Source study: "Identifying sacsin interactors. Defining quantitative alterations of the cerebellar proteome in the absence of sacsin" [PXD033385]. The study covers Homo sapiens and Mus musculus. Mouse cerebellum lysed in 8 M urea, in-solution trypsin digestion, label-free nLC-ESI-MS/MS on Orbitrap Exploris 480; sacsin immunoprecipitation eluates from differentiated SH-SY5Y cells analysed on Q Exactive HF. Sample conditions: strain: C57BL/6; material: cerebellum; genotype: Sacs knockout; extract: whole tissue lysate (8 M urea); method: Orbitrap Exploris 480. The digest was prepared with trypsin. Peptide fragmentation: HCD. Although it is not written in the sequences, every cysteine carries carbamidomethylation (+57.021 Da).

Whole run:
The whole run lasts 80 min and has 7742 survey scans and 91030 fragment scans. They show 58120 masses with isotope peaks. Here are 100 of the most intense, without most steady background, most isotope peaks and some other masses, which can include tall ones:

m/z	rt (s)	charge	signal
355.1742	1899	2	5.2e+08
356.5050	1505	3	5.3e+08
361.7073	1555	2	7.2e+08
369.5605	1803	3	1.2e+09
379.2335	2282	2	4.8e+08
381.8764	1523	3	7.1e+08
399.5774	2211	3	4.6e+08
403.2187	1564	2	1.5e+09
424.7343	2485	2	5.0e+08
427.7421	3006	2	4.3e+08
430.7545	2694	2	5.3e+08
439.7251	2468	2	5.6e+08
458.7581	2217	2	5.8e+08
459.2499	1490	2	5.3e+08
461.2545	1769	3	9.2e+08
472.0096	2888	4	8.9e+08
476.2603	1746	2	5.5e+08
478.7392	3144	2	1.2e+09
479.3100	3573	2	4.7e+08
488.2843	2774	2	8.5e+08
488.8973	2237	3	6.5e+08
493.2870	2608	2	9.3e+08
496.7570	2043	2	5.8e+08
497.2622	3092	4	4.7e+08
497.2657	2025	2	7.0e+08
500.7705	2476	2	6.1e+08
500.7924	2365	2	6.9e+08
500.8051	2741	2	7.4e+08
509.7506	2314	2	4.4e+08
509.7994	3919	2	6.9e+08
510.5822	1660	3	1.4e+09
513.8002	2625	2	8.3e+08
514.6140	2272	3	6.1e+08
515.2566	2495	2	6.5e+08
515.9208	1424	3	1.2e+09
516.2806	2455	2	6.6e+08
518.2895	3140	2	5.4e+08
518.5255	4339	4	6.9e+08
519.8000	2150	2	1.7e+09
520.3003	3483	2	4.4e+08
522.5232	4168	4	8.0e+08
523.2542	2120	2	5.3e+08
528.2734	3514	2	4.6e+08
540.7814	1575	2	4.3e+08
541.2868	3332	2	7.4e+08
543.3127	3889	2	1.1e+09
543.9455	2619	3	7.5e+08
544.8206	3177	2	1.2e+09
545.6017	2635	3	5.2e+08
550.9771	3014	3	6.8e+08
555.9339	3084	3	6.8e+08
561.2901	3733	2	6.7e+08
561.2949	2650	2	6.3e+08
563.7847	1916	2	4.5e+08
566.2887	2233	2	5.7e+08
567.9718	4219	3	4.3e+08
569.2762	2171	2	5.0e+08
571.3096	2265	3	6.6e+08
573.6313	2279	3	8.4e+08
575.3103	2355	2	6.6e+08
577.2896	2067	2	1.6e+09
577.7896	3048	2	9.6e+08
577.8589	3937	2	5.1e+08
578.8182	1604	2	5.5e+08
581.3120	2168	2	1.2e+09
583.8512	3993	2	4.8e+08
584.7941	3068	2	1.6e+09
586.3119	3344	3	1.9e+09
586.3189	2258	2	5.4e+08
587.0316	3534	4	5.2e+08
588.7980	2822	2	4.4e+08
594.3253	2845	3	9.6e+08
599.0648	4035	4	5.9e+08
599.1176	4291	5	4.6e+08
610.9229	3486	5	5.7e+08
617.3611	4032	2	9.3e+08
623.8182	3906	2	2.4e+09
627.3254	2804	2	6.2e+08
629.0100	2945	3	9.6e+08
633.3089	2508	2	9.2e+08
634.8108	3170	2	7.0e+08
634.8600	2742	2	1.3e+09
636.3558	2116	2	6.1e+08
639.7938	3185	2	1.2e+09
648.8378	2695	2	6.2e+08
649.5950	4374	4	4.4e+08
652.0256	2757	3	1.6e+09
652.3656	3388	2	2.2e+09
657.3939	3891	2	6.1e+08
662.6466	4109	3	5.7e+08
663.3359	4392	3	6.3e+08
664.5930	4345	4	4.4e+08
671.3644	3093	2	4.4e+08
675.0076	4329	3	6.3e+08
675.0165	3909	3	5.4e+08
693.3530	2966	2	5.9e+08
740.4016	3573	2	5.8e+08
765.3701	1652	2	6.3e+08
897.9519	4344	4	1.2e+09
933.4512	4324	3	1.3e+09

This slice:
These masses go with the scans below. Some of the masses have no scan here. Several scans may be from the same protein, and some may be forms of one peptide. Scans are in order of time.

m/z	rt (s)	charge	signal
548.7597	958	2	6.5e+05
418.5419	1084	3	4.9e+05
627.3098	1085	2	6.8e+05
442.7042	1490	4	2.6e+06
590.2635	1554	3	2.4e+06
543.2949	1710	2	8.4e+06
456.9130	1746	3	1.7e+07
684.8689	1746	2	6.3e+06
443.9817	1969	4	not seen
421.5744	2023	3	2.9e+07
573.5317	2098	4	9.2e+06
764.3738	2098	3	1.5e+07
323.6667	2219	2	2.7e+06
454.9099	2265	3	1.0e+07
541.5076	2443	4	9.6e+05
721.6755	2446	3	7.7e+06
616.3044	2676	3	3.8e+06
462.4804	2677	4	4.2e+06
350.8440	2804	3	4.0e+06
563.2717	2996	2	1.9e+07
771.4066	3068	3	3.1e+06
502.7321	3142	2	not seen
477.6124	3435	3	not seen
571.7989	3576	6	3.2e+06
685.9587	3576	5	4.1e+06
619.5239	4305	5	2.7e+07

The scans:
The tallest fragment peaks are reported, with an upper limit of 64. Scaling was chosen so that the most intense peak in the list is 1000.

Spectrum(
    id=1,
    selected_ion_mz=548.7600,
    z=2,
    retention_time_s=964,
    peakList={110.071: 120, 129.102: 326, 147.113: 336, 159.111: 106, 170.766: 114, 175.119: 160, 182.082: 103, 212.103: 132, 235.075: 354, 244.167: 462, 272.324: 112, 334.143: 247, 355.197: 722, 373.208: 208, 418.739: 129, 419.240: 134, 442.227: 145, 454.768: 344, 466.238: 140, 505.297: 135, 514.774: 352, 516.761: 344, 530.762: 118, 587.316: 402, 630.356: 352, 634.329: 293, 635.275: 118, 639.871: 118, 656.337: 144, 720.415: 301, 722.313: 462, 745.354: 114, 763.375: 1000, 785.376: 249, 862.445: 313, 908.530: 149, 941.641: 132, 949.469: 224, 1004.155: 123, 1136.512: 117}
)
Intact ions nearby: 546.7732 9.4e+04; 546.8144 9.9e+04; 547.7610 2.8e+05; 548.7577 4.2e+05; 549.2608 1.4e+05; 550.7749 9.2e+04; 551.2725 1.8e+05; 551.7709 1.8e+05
Proposed peptide: no confident match

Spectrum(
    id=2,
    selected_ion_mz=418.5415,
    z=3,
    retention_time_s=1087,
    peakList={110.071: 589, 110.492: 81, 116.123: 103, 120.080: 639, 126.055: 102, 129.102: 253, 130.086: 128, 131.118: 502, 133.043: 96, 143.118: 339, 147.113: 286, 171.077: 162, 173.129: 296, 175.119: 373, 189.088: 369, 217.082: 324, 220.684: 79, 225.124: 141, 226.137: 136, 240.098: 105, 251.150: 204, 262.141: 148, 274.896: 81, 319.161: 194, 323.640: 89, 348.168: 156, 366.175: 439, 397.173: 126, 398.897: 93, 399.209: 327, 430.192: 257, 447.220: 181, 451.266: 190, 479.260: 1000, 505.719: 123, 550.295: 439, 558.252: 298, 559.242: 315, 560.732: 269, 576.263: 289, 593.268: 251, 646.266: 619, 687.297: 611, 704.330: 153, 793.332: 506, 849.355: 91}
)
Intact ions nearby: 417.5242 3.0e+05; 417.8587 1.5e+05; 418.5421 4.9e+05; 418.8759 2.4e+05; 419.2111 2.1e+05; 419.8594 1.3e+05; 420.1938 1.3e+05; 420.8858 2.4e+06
Proposed peptide: HLDIAQEQGDK
Est. probability: 99%
Peak annotations: 147.113 (y1); 262.141 (y2); 319.161 (y3); 447.220 (y4); 576.263 (y5); 704.330 (y6); 251.150 (b2); 366.175 (b3); 479.260 (b4); 550.295 (b5); 129.102 (y1-H2O); 130.086 (y1-NH3); 430.192 (y4-NH3); 558.252 (y5-H2O); 559.242 (y5-NH3); 687.297 (y6-NH3); 348.168 (b3-H2O); 451.266 (a4); 110.071 (Imm-H)

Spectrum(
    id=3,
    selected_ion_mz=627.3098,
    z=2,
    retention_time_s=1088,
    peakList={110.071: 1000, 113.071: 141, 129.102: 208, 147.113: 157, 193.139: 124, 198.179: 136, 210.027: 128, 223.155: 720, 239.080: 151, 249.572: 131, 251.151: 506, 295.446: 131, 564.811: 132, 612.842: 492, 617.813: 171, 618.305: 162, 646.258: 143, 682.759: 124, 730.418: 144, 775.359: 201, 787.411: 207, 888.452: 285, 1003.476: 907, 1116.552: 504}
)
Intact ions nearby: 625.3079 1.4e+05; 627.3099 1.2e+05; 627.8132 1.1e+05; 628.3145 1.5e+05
Proposed peptide: HLDIAQEQGDK
Est. probability: 99%
Peak annotations: 147.113 (y1); 775.359 (y7); 888.452 (y8); 1003.476 (y9); 1116.552 (y10); 251.151 (b2); 129.102 (y1-H2O); 223.155 (a2); 618.305 (p-H2O++); 110.071 (Imm-H)

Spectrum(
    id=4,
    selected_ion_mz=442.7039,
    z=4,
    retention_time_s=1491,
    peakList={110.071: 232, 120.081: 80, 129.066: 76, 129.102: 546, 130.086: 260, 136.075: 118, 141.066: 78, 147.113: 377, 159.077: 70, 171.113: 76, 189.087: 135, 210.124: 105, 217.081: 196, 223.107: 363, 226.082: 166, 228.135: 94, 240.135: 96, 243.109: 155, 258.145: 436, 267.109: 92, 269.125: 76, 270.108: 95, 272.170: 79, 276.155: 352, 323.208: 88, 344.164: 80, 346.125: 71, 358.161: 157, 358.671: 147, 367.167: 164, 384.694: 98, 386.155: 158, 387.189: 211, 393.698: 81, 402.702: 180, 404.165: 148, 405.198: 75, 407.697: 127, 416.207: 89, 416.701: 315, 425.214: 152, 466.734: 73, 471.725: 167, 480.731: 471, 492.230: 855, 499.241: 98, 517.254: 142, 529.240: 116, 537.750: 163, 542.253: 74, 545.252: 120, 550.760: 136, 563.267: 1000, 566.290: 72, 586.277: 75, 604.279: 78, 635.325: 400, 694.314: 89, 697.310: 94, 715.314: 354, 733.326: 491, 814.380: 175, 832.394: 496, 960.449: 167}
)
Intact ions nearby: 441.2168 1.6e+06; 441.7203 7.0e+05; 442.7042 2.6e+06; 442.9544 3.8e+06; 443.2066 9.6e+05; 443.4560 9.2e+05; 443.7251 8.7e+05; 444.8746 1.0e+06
Proposed peptide: EHHLSEVQNMASEEK
Est. probability: 99%
Peak annotations: 147.113 (y1); 276.155 (y2); 405.198 (y3); 492.230 (y4); 563.267 (y5); 694.314 (y6); 267.109 (b2); 404.165 (b3); 517.254 (b4); 604.279 (b5); 733.326 (b6); 367.167 (b6++); 832.394 (b7); 416.701 (b7++); 960.449 (b8); 480.731 (b8++); 537.750 (b9++); 129.102 (y1-H2O); 130.086 (y1-NH3); 258.145 (y2-H2O); 387.189 (y3-H2O); 545.252 (y5-H2O); 386.155 (b3-H2O); 499.241 (b4-H2O); 586.277 (b5-H2O); 715.314 (b6-H2O); 358.161 (b6-H2O++); 814.380 (b7-H2O); 407.697 (b7-H2O++); 471.725 (b8-H2O++); 529.240 (b9-NH3++); 141.066 (internal AS-H2O); 159.077 (internal AS); 189.087 (internal SE-CO); 217.081 (internal SE); 228.135 (internal VQ); 243.109 (internal QN); 346.125 (internal SEE); 110.071 (Imm-H)

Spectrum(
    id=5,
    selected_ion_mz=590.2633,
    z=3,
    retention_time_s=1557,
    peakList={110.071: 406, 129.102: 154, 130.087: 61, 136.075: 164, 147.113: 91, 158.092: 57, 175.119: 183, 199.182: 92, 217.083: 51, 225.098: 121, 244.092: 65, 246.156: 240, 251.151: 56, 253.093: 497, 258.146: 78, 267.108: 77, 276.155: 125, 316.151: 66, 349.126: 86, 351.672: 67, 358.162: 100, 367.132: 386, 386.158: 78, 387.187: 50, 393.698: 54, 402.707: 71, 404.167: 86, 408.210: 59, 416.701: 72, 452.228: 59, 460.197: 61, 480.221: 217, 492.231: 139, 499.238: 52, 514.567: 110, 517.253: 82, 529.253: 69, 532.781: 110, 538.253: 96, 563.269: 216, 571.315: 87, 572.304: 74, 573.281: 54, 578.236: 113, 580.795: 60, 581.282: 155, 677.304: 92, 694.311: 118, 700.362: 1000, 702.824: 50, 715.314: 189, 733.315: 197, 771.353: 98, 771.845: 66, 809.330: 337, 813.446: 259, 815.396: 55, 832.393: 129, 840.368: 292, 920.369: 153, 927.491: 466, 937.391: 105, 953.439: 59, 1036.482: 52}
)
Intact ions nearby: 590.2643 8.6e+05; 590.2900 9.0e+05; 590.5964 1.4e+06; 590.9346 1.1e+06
Against scan 4, this peptide measures about 0.98 Da heavier. Shared peaks include scan 4's b6, b7, b7++, y1, y2, y4, y5 and y6.
Proposed peptide: EHHLSEVQN(+0.98)MASEEK
Est. probability: 98%
Peak annotations: 147.113 (y1); 276.155 (y2); 492.231 (y4); 563.269 (y5); 694.311 (y6); 809.330 (y7); 937.391 (y8); 267.108 (b2); 404.167 (b3); 517.253 (b4); 733.315 (b6); 832.393 (b7); 416.701 (b7++); 129.102 (y1-H2O); 130.087 (y1-NH3); 258.146 (y2-H2O); 387.187 (y3-H2O); 920.369 (y8-NH3); 460.197 (y8-H2O++); 386.158 (b3-H2O); 499.238 (b4-H2O); 715.314 (b6-H2O); 358.162 (b6-H2O++); 316.151 (internal SEV); 110.071 (Imm-H)

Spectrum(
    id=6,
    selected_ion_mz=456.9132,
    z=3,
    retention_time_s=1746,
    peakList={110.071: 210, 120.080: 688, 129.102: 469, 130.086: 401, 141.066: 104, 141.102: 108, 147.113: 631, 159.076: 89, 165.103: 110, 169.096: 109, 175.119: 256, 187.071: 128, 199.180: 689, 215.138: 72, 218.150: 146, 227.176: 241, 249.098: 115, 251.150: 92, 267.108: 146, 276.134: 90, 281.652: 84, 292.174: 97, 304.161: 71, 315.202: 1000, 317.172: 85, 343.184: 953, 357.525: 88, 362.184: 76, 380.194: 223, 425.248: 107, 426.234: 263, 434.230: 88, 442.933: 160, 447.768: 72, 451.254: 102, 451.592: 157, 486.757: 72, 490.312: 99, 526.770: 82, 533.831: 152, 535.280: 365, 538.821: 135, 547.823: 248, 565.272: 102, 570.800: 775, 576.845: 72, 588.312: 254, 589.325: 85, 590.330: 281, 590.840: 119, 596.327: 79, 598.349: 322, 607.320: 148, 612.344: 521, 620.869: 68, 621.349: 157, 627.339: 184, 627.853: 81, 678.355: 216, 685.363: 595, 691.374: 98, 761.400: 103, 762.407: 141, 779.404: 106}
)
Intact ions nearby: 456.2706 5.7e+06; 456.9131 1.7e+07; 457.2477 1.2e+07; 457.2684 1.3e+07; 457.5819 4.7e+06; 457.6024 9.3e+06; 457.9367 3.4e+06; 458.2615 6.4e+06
Proposed peptide: IEHLNATFQPAK
Est. probability: 99%
Peak annotations: 147.113 (y1); 218.150 (y2); 315.202 (y3); 590.330 (y5); 691.374 (y6); 762.407 (y7); 380.194 (b3); 607.320 (b5); 304.161 (b5++); 678.355 (b6); 779.404 (b7); 129.102 (y1-H2O); 130.086 (y1-NH3); 425.248 (y4-H2O); 426.234 (y4-NH3); 486.757 (y9-NH3++); 362.184 (b3-H2O); 761.400 (b7-H2O); 215.138 (a2); 110.071 (Imm-H); 120.080 (Imm-F)

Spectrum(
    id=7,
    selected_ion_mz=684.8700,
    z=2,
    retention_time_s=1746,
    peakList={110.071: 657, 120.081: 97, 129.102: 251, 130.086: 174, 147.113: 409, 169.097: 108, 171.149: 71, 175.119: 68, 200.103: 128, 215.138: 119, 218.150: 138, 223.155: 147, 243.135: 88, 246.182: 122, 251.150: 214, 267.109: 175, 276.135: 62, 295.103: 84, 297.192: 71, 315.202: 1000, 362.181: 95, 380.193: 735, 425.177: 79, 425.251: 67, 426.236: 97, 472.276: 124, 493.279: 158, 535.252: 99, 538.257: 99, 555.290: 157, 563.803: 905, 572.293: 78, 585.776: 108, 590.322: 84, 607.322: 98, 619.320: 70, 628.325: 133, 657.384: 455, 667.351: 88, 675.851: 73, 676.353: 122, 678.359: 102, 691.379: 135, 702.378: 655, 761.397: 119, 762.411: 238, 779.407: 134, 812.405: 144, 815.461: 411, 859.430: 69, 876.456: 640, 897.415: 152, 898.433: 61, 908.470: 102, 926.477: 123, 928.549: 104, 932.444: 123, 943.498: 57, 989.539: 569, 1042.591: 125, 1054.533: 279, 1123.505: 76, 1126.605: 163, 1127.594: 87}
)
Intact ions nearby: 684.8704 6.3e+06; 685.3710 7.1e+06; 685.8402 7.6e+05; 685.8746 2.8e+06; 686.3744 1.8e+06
The same neutral mass as scan 6, at another charge and at about the same time. The peaks in common include scan 6's b6, b7, y1, y2, y3, y5, y6 and y7.
Proposed peptide: IEHLNATFQPAK
Est. probability: 99%
Peak annotations: 147.113 (y1); 218.150 (y2); 315.202 (y3); 590.322 (y5); 691.379 (y6); 762.411 (y7); 876.456 (y8); 989.539 (y9); 1126.605 (y10); 563.803 (y10++); 628.325 (y11++); 243.135 (b2); 380.193 (b3); 493.279 (b4); 607.322 (b5); 678.359 (b6); 779.407 (b7); 926.477 (b8); 1054.533 (b9); 129.102 (y1-H2O); 130.086 (y1-NH3); 297.192 (y3-H2O); 425.251 (y4-H2O); 426.236 (y4-NH3); 859.430 (y8-NH3); 555.290 (y10-NH3++); 619.320 (y11-H2O++); 362.181 (b3-H2O); 761.397 (b7-H2O); 908.470 (b8-H2O); 215.138 (a2); 675.851 (p-H2O++); 676.353 (p-NH3++); 169.097 (internal PA); 223.155 (internal HL-CO); 251.150 (internal HL); 267.109 (internal EH); 276.135 (internal FQ); 110.071 (Imm-H); 120.081 (Imm-F)
Apparently also in the isolation window: GAAQNIIPASTGAAK (2+), giving 200.103 (b3); 702.378 (y8); 815.461 (y9); 928.549 (y10); 1042.591 (y11)

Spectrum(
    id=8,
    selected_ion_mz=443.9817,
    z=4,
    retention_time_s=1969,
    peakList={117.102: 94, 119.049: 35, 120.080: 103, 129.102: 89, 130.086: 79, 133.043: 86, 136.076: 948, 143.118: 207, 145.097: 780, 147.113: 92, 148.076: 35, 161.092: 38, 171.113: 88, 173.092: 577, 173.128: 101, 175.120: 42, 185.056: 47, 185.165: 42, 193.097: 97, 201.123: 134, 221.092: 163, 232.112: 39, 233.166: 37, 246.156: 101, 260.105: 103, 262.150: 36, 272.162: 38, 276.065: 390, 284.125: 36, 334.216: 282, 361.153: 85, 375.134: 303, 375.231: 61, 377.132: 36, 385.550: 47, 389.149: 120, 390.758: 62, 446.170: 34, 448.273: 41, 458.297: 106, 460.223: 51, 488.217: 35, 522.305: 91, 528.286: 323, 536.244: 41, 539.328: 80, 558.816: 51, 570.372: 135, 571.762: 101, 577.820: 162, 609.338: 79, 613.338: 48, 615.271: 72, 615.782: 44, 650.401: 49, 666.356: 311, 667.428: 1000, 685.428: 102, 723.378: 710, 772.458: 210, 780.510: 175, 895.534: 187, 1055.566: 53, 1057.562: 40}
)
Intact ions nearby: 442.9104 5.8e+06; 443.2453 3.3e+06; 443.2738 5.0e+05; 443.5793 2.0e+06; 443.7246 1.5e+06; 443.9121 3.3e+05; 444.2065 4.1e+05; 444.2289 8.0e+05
Proposed peptide: VEMLERKYGGSFLSR isolated at M+1
Est. probability: 90%
Peak annotations: 175.120 (y1); 262.150 (y2); 375.231 (y3); 522.305 (y4); 609.338 (y5); 666.356 (y6); 723.378 (y7); 201.123 (a2); 120.080 (Imm-F); 136.076 (Imm-Y)

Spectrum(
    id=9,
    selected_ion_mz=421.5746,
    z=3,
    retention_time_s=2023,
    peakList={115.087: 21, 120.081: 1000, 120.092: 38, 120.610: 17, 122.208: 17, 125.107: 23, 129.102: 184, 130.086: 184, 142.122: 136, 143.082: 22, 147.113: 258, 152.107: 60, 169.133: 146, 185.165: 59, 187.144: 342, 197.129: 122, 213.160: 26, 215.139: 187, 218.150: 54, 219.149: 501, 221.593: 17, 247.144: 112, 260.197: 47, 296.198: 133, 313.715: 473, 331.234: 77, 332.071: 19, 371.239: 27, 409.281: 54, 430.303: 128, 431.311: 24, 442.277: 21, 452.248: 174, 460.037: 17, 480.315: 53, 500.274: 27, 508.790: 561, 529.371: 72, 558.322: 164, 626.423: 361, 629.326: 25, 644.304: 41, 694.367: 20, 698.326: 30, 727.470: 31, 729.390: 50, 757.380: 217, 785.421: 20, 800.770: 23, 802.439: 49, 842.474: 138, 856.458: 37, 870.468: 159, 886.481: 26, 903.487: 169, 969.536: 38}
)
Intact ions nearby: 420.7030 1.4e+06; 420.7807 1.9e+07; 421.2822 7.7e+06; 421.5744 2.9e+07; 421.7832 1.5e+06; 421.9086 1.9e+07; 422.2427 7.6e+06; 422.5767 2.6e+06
Proposed peptide: FVLTEREGALK
Est. probability: 99%
Peak annotations: 147.113 (y1); 260.197 (y2); 331.234 (y3); 802.439 (y7); 903.487 (y8); 452.248 (y8++); 508.790 (y9++); 558.322 (y10++); 247.144 (b2); 129.102 (y1-H2O); 130.086 (y1-NH3); 500.274 (y5-NH3); 785.421 (y7-NH3); 729.390 (b6-NH3); 219.149 (a2); 185.165 (internal VL-CO); 213.160 (internal VL); 120.081 (Imm-F)
Apparently also in the isolation window: LTPVVLAK (2+), giving 215.139 (b2); 218.150 (y2); 430.303 (y4); 529.371 (y5); 626.423 (y6); 727.470 (y7)

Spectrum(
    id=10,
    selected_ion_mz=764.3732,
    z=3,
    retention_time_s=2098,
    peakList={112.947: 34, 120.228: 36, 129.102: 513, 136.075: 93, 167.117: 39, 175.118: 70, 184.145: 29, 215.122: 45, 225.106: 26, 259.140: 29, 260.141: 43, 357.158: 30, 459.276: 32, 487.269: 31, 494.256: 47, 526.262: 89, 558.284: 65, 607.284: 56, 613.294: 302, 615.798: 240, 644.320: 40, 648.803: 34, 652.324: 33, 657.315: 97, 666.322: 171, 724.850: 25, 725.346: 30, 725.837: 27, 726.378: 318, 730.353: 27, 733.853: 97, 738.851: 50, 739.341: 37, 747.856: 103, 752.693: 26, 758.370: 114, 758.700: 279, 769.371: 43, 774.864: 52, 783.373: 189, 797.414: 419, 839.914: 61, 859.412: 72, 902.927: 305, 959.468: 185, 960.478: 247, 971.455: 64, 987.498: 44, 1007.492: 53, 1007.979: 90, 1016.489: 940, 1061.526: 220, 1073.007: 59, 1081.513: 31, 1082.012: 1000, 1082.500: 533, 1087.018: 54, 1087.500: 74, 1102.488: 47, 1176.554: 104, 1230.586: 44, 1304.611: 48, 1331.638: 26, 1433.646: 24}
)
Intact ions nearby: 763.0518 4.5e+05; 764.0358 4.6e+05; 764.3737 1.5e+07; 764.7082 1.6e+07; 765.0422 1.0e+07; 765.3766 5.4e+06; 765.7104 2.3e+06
Proposed peptide: KMNISRQEQDTYALSSYTR
Est. probability: 99%
Peak annotations: 175.118 (y1); 526.262 (y4); 613.294 (y5); 726.378 (y6); 797.414 (y7); 960.478 (y8); 1061.526 (y9); 1176.554 (y10); 1304.611 (y11); 1433.646 (y12); 859.412 (y14++); 902.927 (y15++); 959.468 (y16++); 1016.489 (y17++); 1082.012 (y18++); 260.141 (b2); 487.269 (b4); 987.498 (b8); 494.256 (b8++); 558.284 (b9++); 1230.586 (b10); 615.798 (b10++); 1331.638 (b11); 666.322 (b11++); 747.856 (b12++); 783.373 (b13++); 839.914 (b14++); 259.140 (y2-NH3); 1007.492 (y17-H2O++); 1007.979 (y17-NH3++); 1073.007 (y18-H2O++); 357.158 (b3-NH3); 607.284 (b10-NH3++); 657.315 (b11-H2O++); 738.851 (b12-H2O++); 739.341 (b12-NH3++); 774.864 (b13-NH3++); 459.276 (a4); 758.370 (p-H2O+++); 758.700 (p-NH3+++); 136.075 (Imm-Y)

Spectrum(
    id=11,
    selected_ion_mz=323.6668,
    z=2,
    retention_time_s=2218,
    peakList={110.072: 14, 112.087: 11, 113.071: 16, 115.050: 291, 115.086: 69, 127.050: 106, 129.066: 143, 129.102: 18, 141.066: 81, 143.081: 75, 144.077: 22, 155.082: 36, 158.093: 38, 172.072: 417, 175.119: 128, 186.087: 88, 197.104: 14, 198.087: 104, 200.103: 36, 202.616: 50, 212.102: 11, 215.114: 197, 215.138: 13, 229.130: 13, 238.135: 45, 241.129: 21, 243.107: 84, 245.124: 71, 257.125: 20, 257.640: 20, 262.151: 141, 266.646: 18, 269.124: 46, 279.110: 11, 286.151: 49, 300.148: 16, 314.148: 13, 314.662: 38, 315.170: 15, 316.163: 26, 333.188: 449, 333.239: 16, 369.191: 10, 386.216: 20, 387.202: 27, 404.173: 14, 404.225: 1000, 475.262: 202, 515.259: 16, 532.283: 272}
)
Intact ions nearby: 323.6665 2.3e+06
Proposed peptide: (+43.01)-AGAATGR
Est. probability: 90%
Peak annotations: 175.119 (y1); 333.188 (y3); 404.225 (y4); 202.616 (y4++); 475.262 (y5); 238.135 (y5++); 532.283 (y6); 266.646 (y6++); 115.050 (b1); 172.072 (b2); 243.107 (b3); 314.148 (b4); 158.093 (y1-NH3); 316.163 (y3-NH3); 386.216 (y4-H2O); 387.202 (y4-NH3); 229.130 (y5-H2O++); 515.259 (y6-NH3); 257.640 (y6-H2O++); 144.077 (a2); 215.114 (a3); 286.151 (a4); 314.662 (p-H2O++); 115.086 (internal AA-CO); 129.066 (internal GA); 143.081 (internal AA); 200.103 (internal GAA); 112.087 (Imm-R-NH3)

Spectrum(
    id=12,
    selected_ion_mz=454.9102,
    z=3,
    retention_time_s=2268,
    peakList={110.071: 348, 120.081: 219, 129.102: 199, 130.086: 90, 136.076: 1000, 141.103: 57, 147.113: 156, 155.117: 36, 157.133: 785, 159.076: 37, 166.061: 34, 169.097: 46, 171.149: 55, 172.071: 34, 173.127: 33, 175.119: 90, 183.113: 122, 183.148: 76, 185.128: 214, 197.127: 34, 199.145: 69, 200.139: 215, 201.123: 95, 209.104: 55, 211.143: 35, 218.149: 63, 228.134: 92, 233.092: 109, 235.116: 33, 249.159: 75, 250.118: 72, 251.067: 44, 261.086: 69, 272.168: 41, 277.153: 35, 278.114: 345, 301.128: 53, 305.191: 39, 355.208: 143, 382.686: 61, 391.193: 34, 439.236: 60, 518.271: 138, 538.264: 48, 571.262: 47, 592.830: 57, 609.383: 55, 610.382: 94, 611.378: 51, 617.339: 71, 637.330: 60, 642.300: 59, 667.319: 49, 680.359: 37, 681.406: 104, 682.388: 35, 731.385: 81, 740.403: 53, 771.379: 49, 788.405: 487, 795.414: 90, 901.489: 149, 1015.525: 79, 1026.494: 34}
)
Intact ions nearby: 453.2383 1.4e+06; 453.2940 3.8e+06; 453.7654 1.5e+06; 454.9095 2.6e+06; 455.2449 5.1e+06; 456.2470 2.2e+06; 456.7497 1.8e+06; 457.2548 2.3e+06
Proposed peptide: ALYNIGNVYHAK
Est. probability: 85%
Other contenders: ALYNLGNVYHAK (15%)
Peak annotations (first sequence): 147.113 (y1); 218.149 (y2); 355.208 (y3); 518.271 (y4); 617.339 (y5); 731.385 (y6); 788.405 (y7); 901.489 (y8); 1015.525 (y9); 185.128 (b2); 129.102 (y1-H2O); 130.086 (y1-NH3); 200.139 (y2-H2O); 201.123 (y2-NH3); 771.379 (y7-NH3); 157.133 (a2); 172.071 (internal GN); 209.104 (internal HA); 228.134 (internal NI); 249.159 (internal LY-CO); 250.118 (internal YN-CO); 277.153 (internal LY); 278.114 (internal YN); 301.128 (internal YH); 110.071 (Imm-H); 136.076 (Imm-Y)

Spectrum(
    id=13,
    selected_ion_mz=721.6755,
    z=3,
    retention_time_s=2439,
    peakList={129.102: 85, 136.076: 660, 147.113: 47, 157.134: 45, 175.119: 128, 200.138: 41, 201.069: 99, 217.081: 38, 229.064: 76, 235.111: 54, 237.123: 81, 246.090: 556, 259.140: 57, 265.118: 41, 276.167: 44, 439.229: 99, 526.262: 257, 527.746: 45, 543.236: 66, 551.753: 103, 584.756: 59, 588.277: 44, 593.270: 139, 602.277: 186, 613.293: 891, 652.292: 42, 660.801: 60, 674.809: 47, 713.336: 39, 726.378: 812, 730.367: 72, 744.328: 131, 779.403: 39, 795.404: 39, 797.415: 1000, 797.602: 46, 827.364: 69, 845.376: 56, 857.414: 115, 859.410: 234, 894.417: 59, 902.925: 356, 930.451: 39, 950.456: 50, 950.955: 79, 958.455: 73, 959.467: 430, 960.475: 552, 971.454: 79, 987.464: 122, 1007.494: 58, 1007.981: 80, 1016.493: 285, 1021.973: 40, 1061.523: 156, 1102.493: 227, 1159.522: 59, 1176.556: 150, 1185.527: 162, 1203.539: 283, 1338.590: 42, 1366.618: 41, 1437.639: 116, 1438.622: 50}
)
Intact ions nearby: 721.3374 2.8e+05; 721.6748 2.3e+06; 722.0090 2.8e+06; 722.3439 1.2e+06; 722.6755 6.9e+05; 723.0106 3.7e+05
Compared with scan 10, this peptide measures about 128.09 Da lighter. Recurring here: that scan's y6, y7, y8, y9, y10, y15++, y16++ and y17++. Moved by the same mass, divided by the ion's charge: that scan's b8 to 859.410 (b7 here), b10 to 1102.493 (b9 here), b10++ to 551.753 (b9++ here), b11 to 1203.539 (b10 here), b11++ to 602.277 (b10++ here).
Proposed peptide: MNISRQEQDTYALSSYTR
Est. probability: 99%
Peak annotations: 175.119 (y1); 276.167 (y2); 439.229 (y3); 526.262 (y4); 613.293 (y5); 726.378 (y6); 797.415 (y7); 960.475 (y8); 1061.523 (y9); 1176.556 (y10); 902.925 (y15++); 959.467 (y16++); 1016.493 (y17++); 246.090 (b2); 730.367 (b6); 859.410 (b7); 987.464 (b8); 1102.493 (b9); 551.753 (b9++); 1203.539 (b10); 602.277 (b10++); 1437.639 (b12); 259.140 (y2-NH3); 779.403 (y7-H2O); 1159.522 (y10-NH3); 894.417 (y15-NH3++); 950.456 (y16-H2O++); 950.955 (y16-NH3++); 1007.981 (y17-NH3++); 229.064 (b2-NH3); 713.336 (b6-NH3); 543.236 (b9-NH3++); 1185.527 (b10-H2O); 593.270 (b10-H2O++); 217.081 (internal DT); 237.123 (internal TY-CO); 265.118 (internal TY); 136.076 (Imm-Y)

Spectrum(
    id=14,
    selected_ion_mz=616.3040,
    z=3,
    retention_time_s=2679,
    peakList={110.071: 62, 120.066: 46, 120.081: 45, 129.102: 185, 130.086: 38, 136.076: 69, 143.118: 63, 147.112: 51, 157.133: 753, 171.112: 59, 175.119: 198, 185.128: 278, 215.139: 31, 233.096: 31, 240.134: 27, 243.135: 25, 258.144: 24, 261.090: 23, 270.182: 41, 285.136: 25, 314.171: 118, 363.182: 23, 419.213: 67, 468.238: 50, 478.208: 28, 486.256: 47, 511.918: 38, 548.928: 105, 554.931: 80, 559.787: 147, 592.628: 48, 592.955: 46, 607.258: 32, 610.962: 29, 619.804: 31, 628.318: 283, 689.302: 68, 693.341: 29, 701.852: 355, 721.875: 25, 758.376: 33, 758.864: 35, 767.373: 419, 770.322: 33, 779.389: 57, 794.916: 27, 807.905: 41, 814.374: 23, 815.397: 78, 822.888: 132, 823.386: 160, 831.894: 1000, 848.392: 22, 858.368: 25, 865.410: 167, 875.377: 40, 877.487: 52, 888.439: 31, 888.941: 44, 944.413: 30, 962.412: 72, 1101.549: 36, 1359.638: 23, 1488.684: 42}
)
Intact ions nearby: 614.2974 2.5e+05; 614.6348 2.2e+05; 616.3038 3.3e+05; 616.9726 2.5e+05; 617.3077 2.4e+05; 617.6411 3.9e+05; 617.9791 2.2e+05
Proposed peptide: AIEMFHFRGPSQVGDR
Est. probability: 99%
Peak annotations: 175.119 (y1); 758.376 (y7); 815.397 (y8); 486.256 (y9++); 559.787 (y10++); 628.318 (y11++); 701.852 (y12++); 767.373 (y13++); 511.918 (y13+++); 831.894 (y14++); 554.931 (y14+++); 888.439 (y15++); 592.628 (y15+++); 185.128 (b2); 314.171 (b3); 779.389 (b14++); 1101.549 (y10-NH3); 619.804 (y11-NH3++); 693.341 (y12-NH3++); 758.864 (y13-NH3++); 822.888 (y14-H2O++); 823.386 (y14-NH3++); 157.133 (a2); 215.139 (internal IE-CO); 233.096 (internal EM-CO); 243.135 (internal IE); 261.090 (internal EM); 285.136 (internal FH); 110.071 (Imm-H); 120.081 (Imm-F); 888.941 (y15++ M+1)

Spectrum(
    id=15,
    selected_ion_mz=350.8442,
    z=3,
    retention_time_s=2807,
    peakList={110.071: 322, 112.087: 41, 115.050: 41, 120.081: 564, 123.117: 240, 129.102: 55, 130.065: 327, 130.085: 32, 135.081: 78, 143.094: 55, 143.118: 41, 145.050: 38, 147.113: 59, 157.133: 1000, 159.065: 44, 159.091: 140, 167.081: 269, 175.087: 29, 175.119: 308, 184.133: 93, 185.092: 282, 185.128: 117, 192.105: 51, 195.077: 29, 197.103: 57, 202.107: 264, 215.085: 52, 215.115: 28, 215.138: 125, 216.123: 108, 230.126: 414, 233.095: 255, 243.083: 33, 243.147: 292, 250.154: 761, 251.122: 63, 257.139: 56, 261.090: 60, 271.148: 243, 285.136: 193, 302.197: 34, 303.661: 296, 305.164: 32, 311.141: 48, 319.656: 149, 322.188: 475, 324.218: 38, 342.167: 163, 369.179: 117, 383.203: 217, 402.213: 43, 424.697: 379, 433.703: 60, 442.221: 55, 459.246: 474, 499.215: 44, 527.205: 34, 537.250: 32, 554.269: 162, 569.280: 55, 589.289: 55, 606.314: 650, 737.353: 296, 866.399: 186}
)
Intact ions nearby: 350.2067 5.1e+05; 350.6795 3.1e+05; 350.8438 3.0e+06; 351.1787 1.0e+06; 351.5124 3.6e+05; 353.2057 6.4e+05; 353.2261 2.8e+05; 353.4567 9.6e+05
Against scan 14, this peptide measures about 796.38 Da lighter. The peaks in common include scan 14's b2 and y1. Moved by the same mass, divided by the ion's charge: that scan's y11++ to 230.126 (y3++ here), y12++ to 303.661 (y4++ here), y13++ to 369.179 (y5++ here), y14++ to 433.703 (y6++ here).
Proposed peptide: AIEMFHFR
Est. probability: 99%
Peak annotations: 175.119 (y1); 322.188 (y2); 459.246 (y3); 230.126 (y3++); 606.314 (y4); 303.661 (y4++); 737.353 (y5); 369.179 (y5++); 866.399 (y6); 433.703 (y6++); 185.128 (b2); 305.164 (y2-NH3); 442.221 (y3-NH3); 589.289 (y4-NH3); 424.697 (y6-H2O++); 157.133 (a2); 233.095 (internal EM-CO); 257.139 (internal FH-CO); 261.090 (internal EM); 285.136 (internal FH); 110.071 (Imm-H); 112.087 (Imm-R-NH3); 120.081 (Imm-F)

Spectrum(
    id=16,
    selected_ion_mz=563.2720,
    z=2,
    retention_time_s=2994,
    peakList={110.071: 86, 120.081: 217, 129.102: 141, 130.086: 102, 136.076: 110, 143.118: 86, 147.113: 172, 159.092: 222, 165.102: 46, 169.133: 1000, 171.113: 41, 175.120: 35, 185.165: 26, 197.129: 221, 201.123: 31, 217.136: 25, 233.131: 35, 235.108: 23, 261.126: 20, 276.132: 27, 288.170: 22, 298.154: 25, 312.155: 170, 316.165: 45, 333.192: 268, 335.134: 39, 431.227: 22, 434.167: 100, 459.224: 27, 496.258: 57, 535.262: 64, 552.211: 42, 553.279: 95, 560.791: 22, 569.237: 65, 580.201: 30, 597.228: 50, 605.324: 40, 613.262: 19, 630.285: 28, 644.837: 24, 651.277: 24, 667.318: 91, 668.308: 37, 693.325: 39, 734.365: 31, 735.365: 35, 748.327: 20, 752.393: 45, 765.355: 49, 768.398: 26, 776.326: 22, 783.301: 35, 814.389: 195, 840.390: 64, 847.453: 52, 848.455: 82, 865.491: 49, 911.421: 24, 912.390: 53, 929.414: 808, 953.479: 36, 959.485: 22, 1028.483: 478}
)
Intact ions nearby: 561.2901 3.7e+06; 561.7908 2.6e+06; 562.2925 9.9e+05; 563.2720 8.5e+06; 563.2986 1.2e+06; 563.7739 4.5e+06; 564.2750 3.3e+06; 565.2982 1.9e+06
Proposed peptide: PVDFNGYWK
Est. probability: 99%
Peak annotations: 147.113 (y1); 333.192 (y2); 496.258 (y3); 553.279 (y4); 667.318 (y5); 814.389 (y6); 929.414 (y7); 1028.483 (y8); 197.129 (b2); 312.155 (b3); 459.224 (b4); 630.285 (b6); 129.102 (y1-H2O); 130.086 (y1-NH3); 316.165 (y2-NH3); 912.390 (y7-NH3); 613.262 (b6-NH3); 776.326 (b7-NH3); 169.133 (a2); 431.227 (a4); 335.134 (internal NGY); 434.167 (internal DFNG); 120.081 (Imm-F); 136.076 (Imm-Y); 159.092 (Imm-W)

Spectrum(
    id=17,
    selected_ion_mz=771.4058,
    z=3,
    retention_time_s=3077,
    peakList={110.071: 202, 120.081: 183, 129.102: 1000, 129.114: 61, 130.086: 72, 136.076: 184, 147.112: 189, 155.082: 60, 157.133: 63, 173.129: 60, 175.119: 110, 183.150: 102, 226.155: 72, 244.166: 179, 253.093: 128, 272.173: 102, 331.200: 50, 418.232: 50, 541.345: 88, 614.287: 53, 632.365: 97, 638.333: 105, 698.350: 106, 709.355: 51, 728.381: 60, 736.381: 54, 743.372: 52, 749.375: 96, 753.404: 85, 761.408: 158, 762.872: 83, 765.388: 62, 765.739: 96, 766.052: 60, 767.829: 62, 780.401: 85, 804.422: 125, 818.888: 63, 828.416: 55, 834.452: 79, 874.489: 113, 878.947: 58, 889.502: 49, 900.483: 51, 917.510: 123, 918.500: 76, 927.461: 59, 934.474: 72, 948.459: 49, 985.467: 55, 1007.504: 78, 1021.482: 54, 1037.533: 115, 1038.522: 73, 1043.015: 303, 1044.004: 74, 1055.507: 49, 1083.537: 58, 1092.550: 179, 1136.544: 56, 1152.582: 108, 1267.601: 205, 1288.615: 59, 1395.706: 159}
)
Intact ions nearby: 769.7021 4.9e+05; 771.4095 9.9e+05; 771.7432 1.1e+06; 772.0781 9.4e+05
Proposed peptide: KVAEQTFIKDDYLETISSPK
Est. probability: 50%
Other contenders: KVAEQTFIKDDYLETLSSPK (50%)
Peak annotations (first sequence): 147.112 (y1); 244.166 (y2); 331.200 (y3); 418.232 (y4); 632.365 (y6); 761.408 (y7); 874.489 (y8); 1037.533 (y9); 1152.582 (y10); 1267.601 (y11); 1395.706 (y12); 698.350 (y12++); 828.416 (y14++); 878.947 (y15++); 1007.504 (y17++); 1043.015 (y18++); 1092.550 (y19++); 804.422 (b7); 917.510 (b8); 638.333 (b11++); 1083.537 (b19++); 129.102 (y1-H2O); 130.086 (y1-NH3); 226.155 (y2-H2O); 934.474 (y16-NH3++); 900.483 (b8-NH3); 765.388 (p-H2O+++); 765.739 (p-NH3+++); 120.081 (Imm-F); 136.076 (Imm-Y)

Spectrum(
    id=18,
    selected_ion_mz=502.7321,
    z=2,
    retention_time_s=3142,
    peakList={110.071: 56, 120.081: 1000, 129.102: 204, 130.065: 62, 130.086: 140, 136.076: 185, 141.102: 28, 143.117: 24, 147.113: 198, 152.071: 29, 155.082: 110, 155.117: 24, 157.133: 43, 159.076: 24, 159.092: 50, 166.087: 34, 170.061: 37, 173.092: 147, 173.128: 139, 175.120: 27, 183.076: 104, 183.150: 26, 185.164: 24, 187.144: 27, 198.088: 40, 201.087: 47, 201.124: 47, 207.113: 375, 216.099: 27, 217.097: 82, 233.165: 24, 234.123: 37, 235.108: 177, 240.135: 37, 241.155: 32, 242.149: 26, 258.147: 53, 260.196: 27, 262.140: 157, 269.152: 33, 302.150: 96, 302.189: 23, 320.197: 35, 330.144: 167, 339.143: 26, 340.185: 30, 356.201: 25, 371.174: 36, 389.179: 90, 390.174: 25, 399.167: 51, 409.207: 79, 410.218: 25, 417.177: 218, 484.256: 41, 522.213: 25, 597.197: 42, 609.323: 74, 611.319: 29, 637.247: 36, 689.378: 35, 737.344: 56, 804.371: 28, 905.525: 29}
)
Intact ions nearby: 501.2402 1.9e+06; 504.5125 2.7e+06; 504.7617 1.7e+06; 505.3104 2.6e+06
Proposed peptide: not identified

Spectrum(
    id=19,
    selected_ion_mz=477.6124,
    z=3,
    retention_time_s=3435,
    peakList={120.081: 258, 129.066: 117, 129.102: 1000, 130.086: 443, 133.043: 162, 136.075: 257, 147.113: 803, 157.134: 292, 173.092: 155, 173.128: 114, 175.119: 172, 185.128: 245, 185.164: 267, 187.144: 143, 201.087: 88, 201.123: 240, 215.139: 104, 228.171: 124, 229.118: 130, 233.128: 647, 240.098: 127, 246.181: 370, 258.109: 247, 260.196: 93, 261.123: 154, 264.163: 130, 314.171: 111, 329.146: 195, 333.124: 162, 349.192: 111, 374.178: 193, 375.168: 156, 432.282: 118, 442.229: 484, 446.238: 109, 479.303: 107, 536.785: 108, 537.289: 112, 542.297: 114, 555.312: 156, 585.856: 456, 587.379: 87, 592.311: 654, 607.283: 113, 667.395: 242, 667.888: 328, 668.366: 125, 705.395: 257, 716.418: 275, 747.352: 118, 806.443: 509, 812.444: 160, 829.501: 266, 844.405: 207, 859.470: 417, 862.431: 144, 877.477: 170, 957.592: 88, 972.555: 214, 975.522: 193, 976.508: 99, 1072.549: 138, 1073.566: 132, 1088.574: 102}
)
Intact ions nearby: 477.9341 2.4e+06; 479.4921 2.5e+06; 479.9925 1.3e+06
Proposed peptide: PYGGVKLEDLIVK
Est. probability: 99%
Peak annotations: 147.113 (y1); 246.181 (y2); 587.379 (y5); 716.418 (y6); 829.501 (y7); 957.592 (y8); 479.303 (y8++); 585.856 (y11++); 667.395 (y12++); 261.123 (b2); 375.168 (b4); 1072.549 (b10); 536.785 (b10++); 129.102 (y1-H2O); 130.086 (y1-NH3); 228.171 (y2-H2O); 233.128 (a2); 136.075 (Imm-Y); 537.289 (b10++ M+1)

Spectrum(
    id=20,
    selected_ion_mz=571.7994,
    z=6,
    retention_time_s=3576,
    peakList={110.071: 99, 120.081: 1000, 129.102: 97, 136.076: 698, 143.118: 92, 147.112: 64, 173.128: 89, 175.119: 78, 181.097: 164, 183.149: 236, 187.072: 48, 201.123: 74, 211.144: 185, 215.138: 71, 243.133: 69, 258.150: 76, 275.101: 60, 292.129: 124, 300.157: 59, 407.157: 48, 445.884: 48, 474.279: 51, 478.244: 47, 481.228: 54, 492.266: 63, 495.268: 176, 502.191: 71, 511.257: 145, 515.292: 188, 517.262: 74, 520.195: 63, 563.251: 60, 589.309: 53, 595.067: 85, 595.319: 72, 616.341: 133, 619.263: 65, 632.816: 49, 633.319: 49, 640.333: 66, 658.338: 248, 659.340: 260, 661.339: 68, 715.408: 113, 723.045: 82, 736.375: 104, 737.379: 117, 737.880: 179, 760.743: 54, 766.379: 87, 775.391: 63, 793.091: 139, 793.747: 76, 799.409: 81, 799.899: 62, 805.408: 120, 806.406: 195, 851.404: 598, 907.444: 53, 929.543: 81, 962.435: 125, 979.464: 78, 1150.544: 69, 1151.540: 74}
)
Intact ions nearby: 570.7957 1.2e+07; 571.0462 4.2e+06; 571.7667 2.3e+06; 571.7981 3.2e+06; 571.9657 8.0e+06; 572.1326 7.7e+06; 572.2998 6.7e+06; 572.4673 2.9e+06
Proposed peptide: ESGYTVLEGLPLSTQGHHWPHGITIVTPDRK
Est. probability: 90%
Peak annotations: 147.112 (y1); 515.292 (y4); 258.150 (y4++); 616.341 (y5); 715.408 (y6); 929.543 (y8); 723.045 (y19+++); 760.743 (y20+++); 793.091 (y21+++); 129.102 (y1-H2O); 300.157 (y5-NH3++); 619.263 (b6-H2O); 110.071 (Imm-H); 136.076 (Imm-Y)

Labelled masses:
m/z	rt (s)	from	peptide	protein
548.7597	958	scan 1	unassigned	-
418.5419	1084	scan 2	HLDIAQEQGDK	Gpsm1
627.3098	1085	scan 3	HLDIAQEQGDK	Gpsm1
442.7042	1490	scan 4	EHHLSEVQNMASEEK	Idh3b
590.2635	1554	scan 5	EHHLSEVQN(+0.98)MASEEK	Idh3b
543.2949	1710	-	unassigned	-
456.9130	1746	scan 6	IEHLNATFQPAK	Adap1
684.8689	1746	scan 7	IEHLNATFQPAK	Adap1
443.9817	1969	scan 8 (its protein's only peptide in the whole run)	VEMLERKYGGSFLSR isolated at M+1	Iqsec2 (rests on one peptide)
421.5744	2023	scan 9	FVLTEREGALK	Adap1
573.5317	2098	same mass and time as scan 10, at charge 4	KMNISRQEQDTYALSSYTR	Acat1
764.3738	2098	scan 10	KMNISRQEQDTYALSSYTR	Acat1
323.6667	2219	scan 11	(+43.01)-AGAATGR	ATP5F1B
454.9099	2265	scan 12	ALYNIGNVYHAK	Gpsm1 (or a close relative)
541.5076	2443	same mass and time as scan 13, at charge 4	MNISRQEQDTYALSSYTR	Acat1
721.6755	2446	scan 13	MNISRQEQDTYALSSYTR	Acat1
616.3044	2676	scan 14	AIEMFHFRGPSQVGDR	Acot11
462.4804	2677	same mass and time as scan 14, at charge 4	AIEMFHFRGPSQVGDR	Acot11
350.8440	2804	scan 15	AIEMFHFR	Acot11
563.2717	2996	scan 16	PVDFNGYWK	Rbp1
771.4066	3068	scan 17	KVAEQTFIKDDYLETISSPK (I or L uncertain)	Sgip1
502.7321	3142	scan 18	unassigned	-
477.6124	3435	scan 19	PYGGVKLEDLIVK	Acat1
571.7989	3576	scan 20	ESGYTVLEGLPLSTQGHHWPHGITIVTPDRK	Adap1
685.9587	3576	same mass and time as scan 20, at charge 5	ESGYTVLEGLPLSTQGHHWPHGITIVTPDRK	Adap1
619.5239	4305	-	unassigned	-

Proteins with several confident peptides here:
- Scans 2, 3 and 12: 2 peptides of G-protein-signaling modulator 1 (Gpsm1, Q6IR34). These scans cover residues 132-142 and 148-159 of its 673 residues. 1 of the peptides could also come from a close relative.
- Scans 6, 7, 9 and 20: 3 peptides of ArfGAP with dual PH domains 1 (Adap1, E9PY16). These scans cover residues 151-161, 177-188 and 303-333 of its 374 residues.
- Scans 10, 13 and 19: 3 peptides of Acetyl-CoA acetyltransferase, mitochondrial (Acat1, Q8QZT1). These scans cover residues 166-178 and 200-218 of its 424 residues.
- Scans 14 and 15: 2 peptides of Acyl-coenzyme A thioesterase 11 (Acot11, Q8VHQ9). These scans cover residues 267-282 of its 594 residues.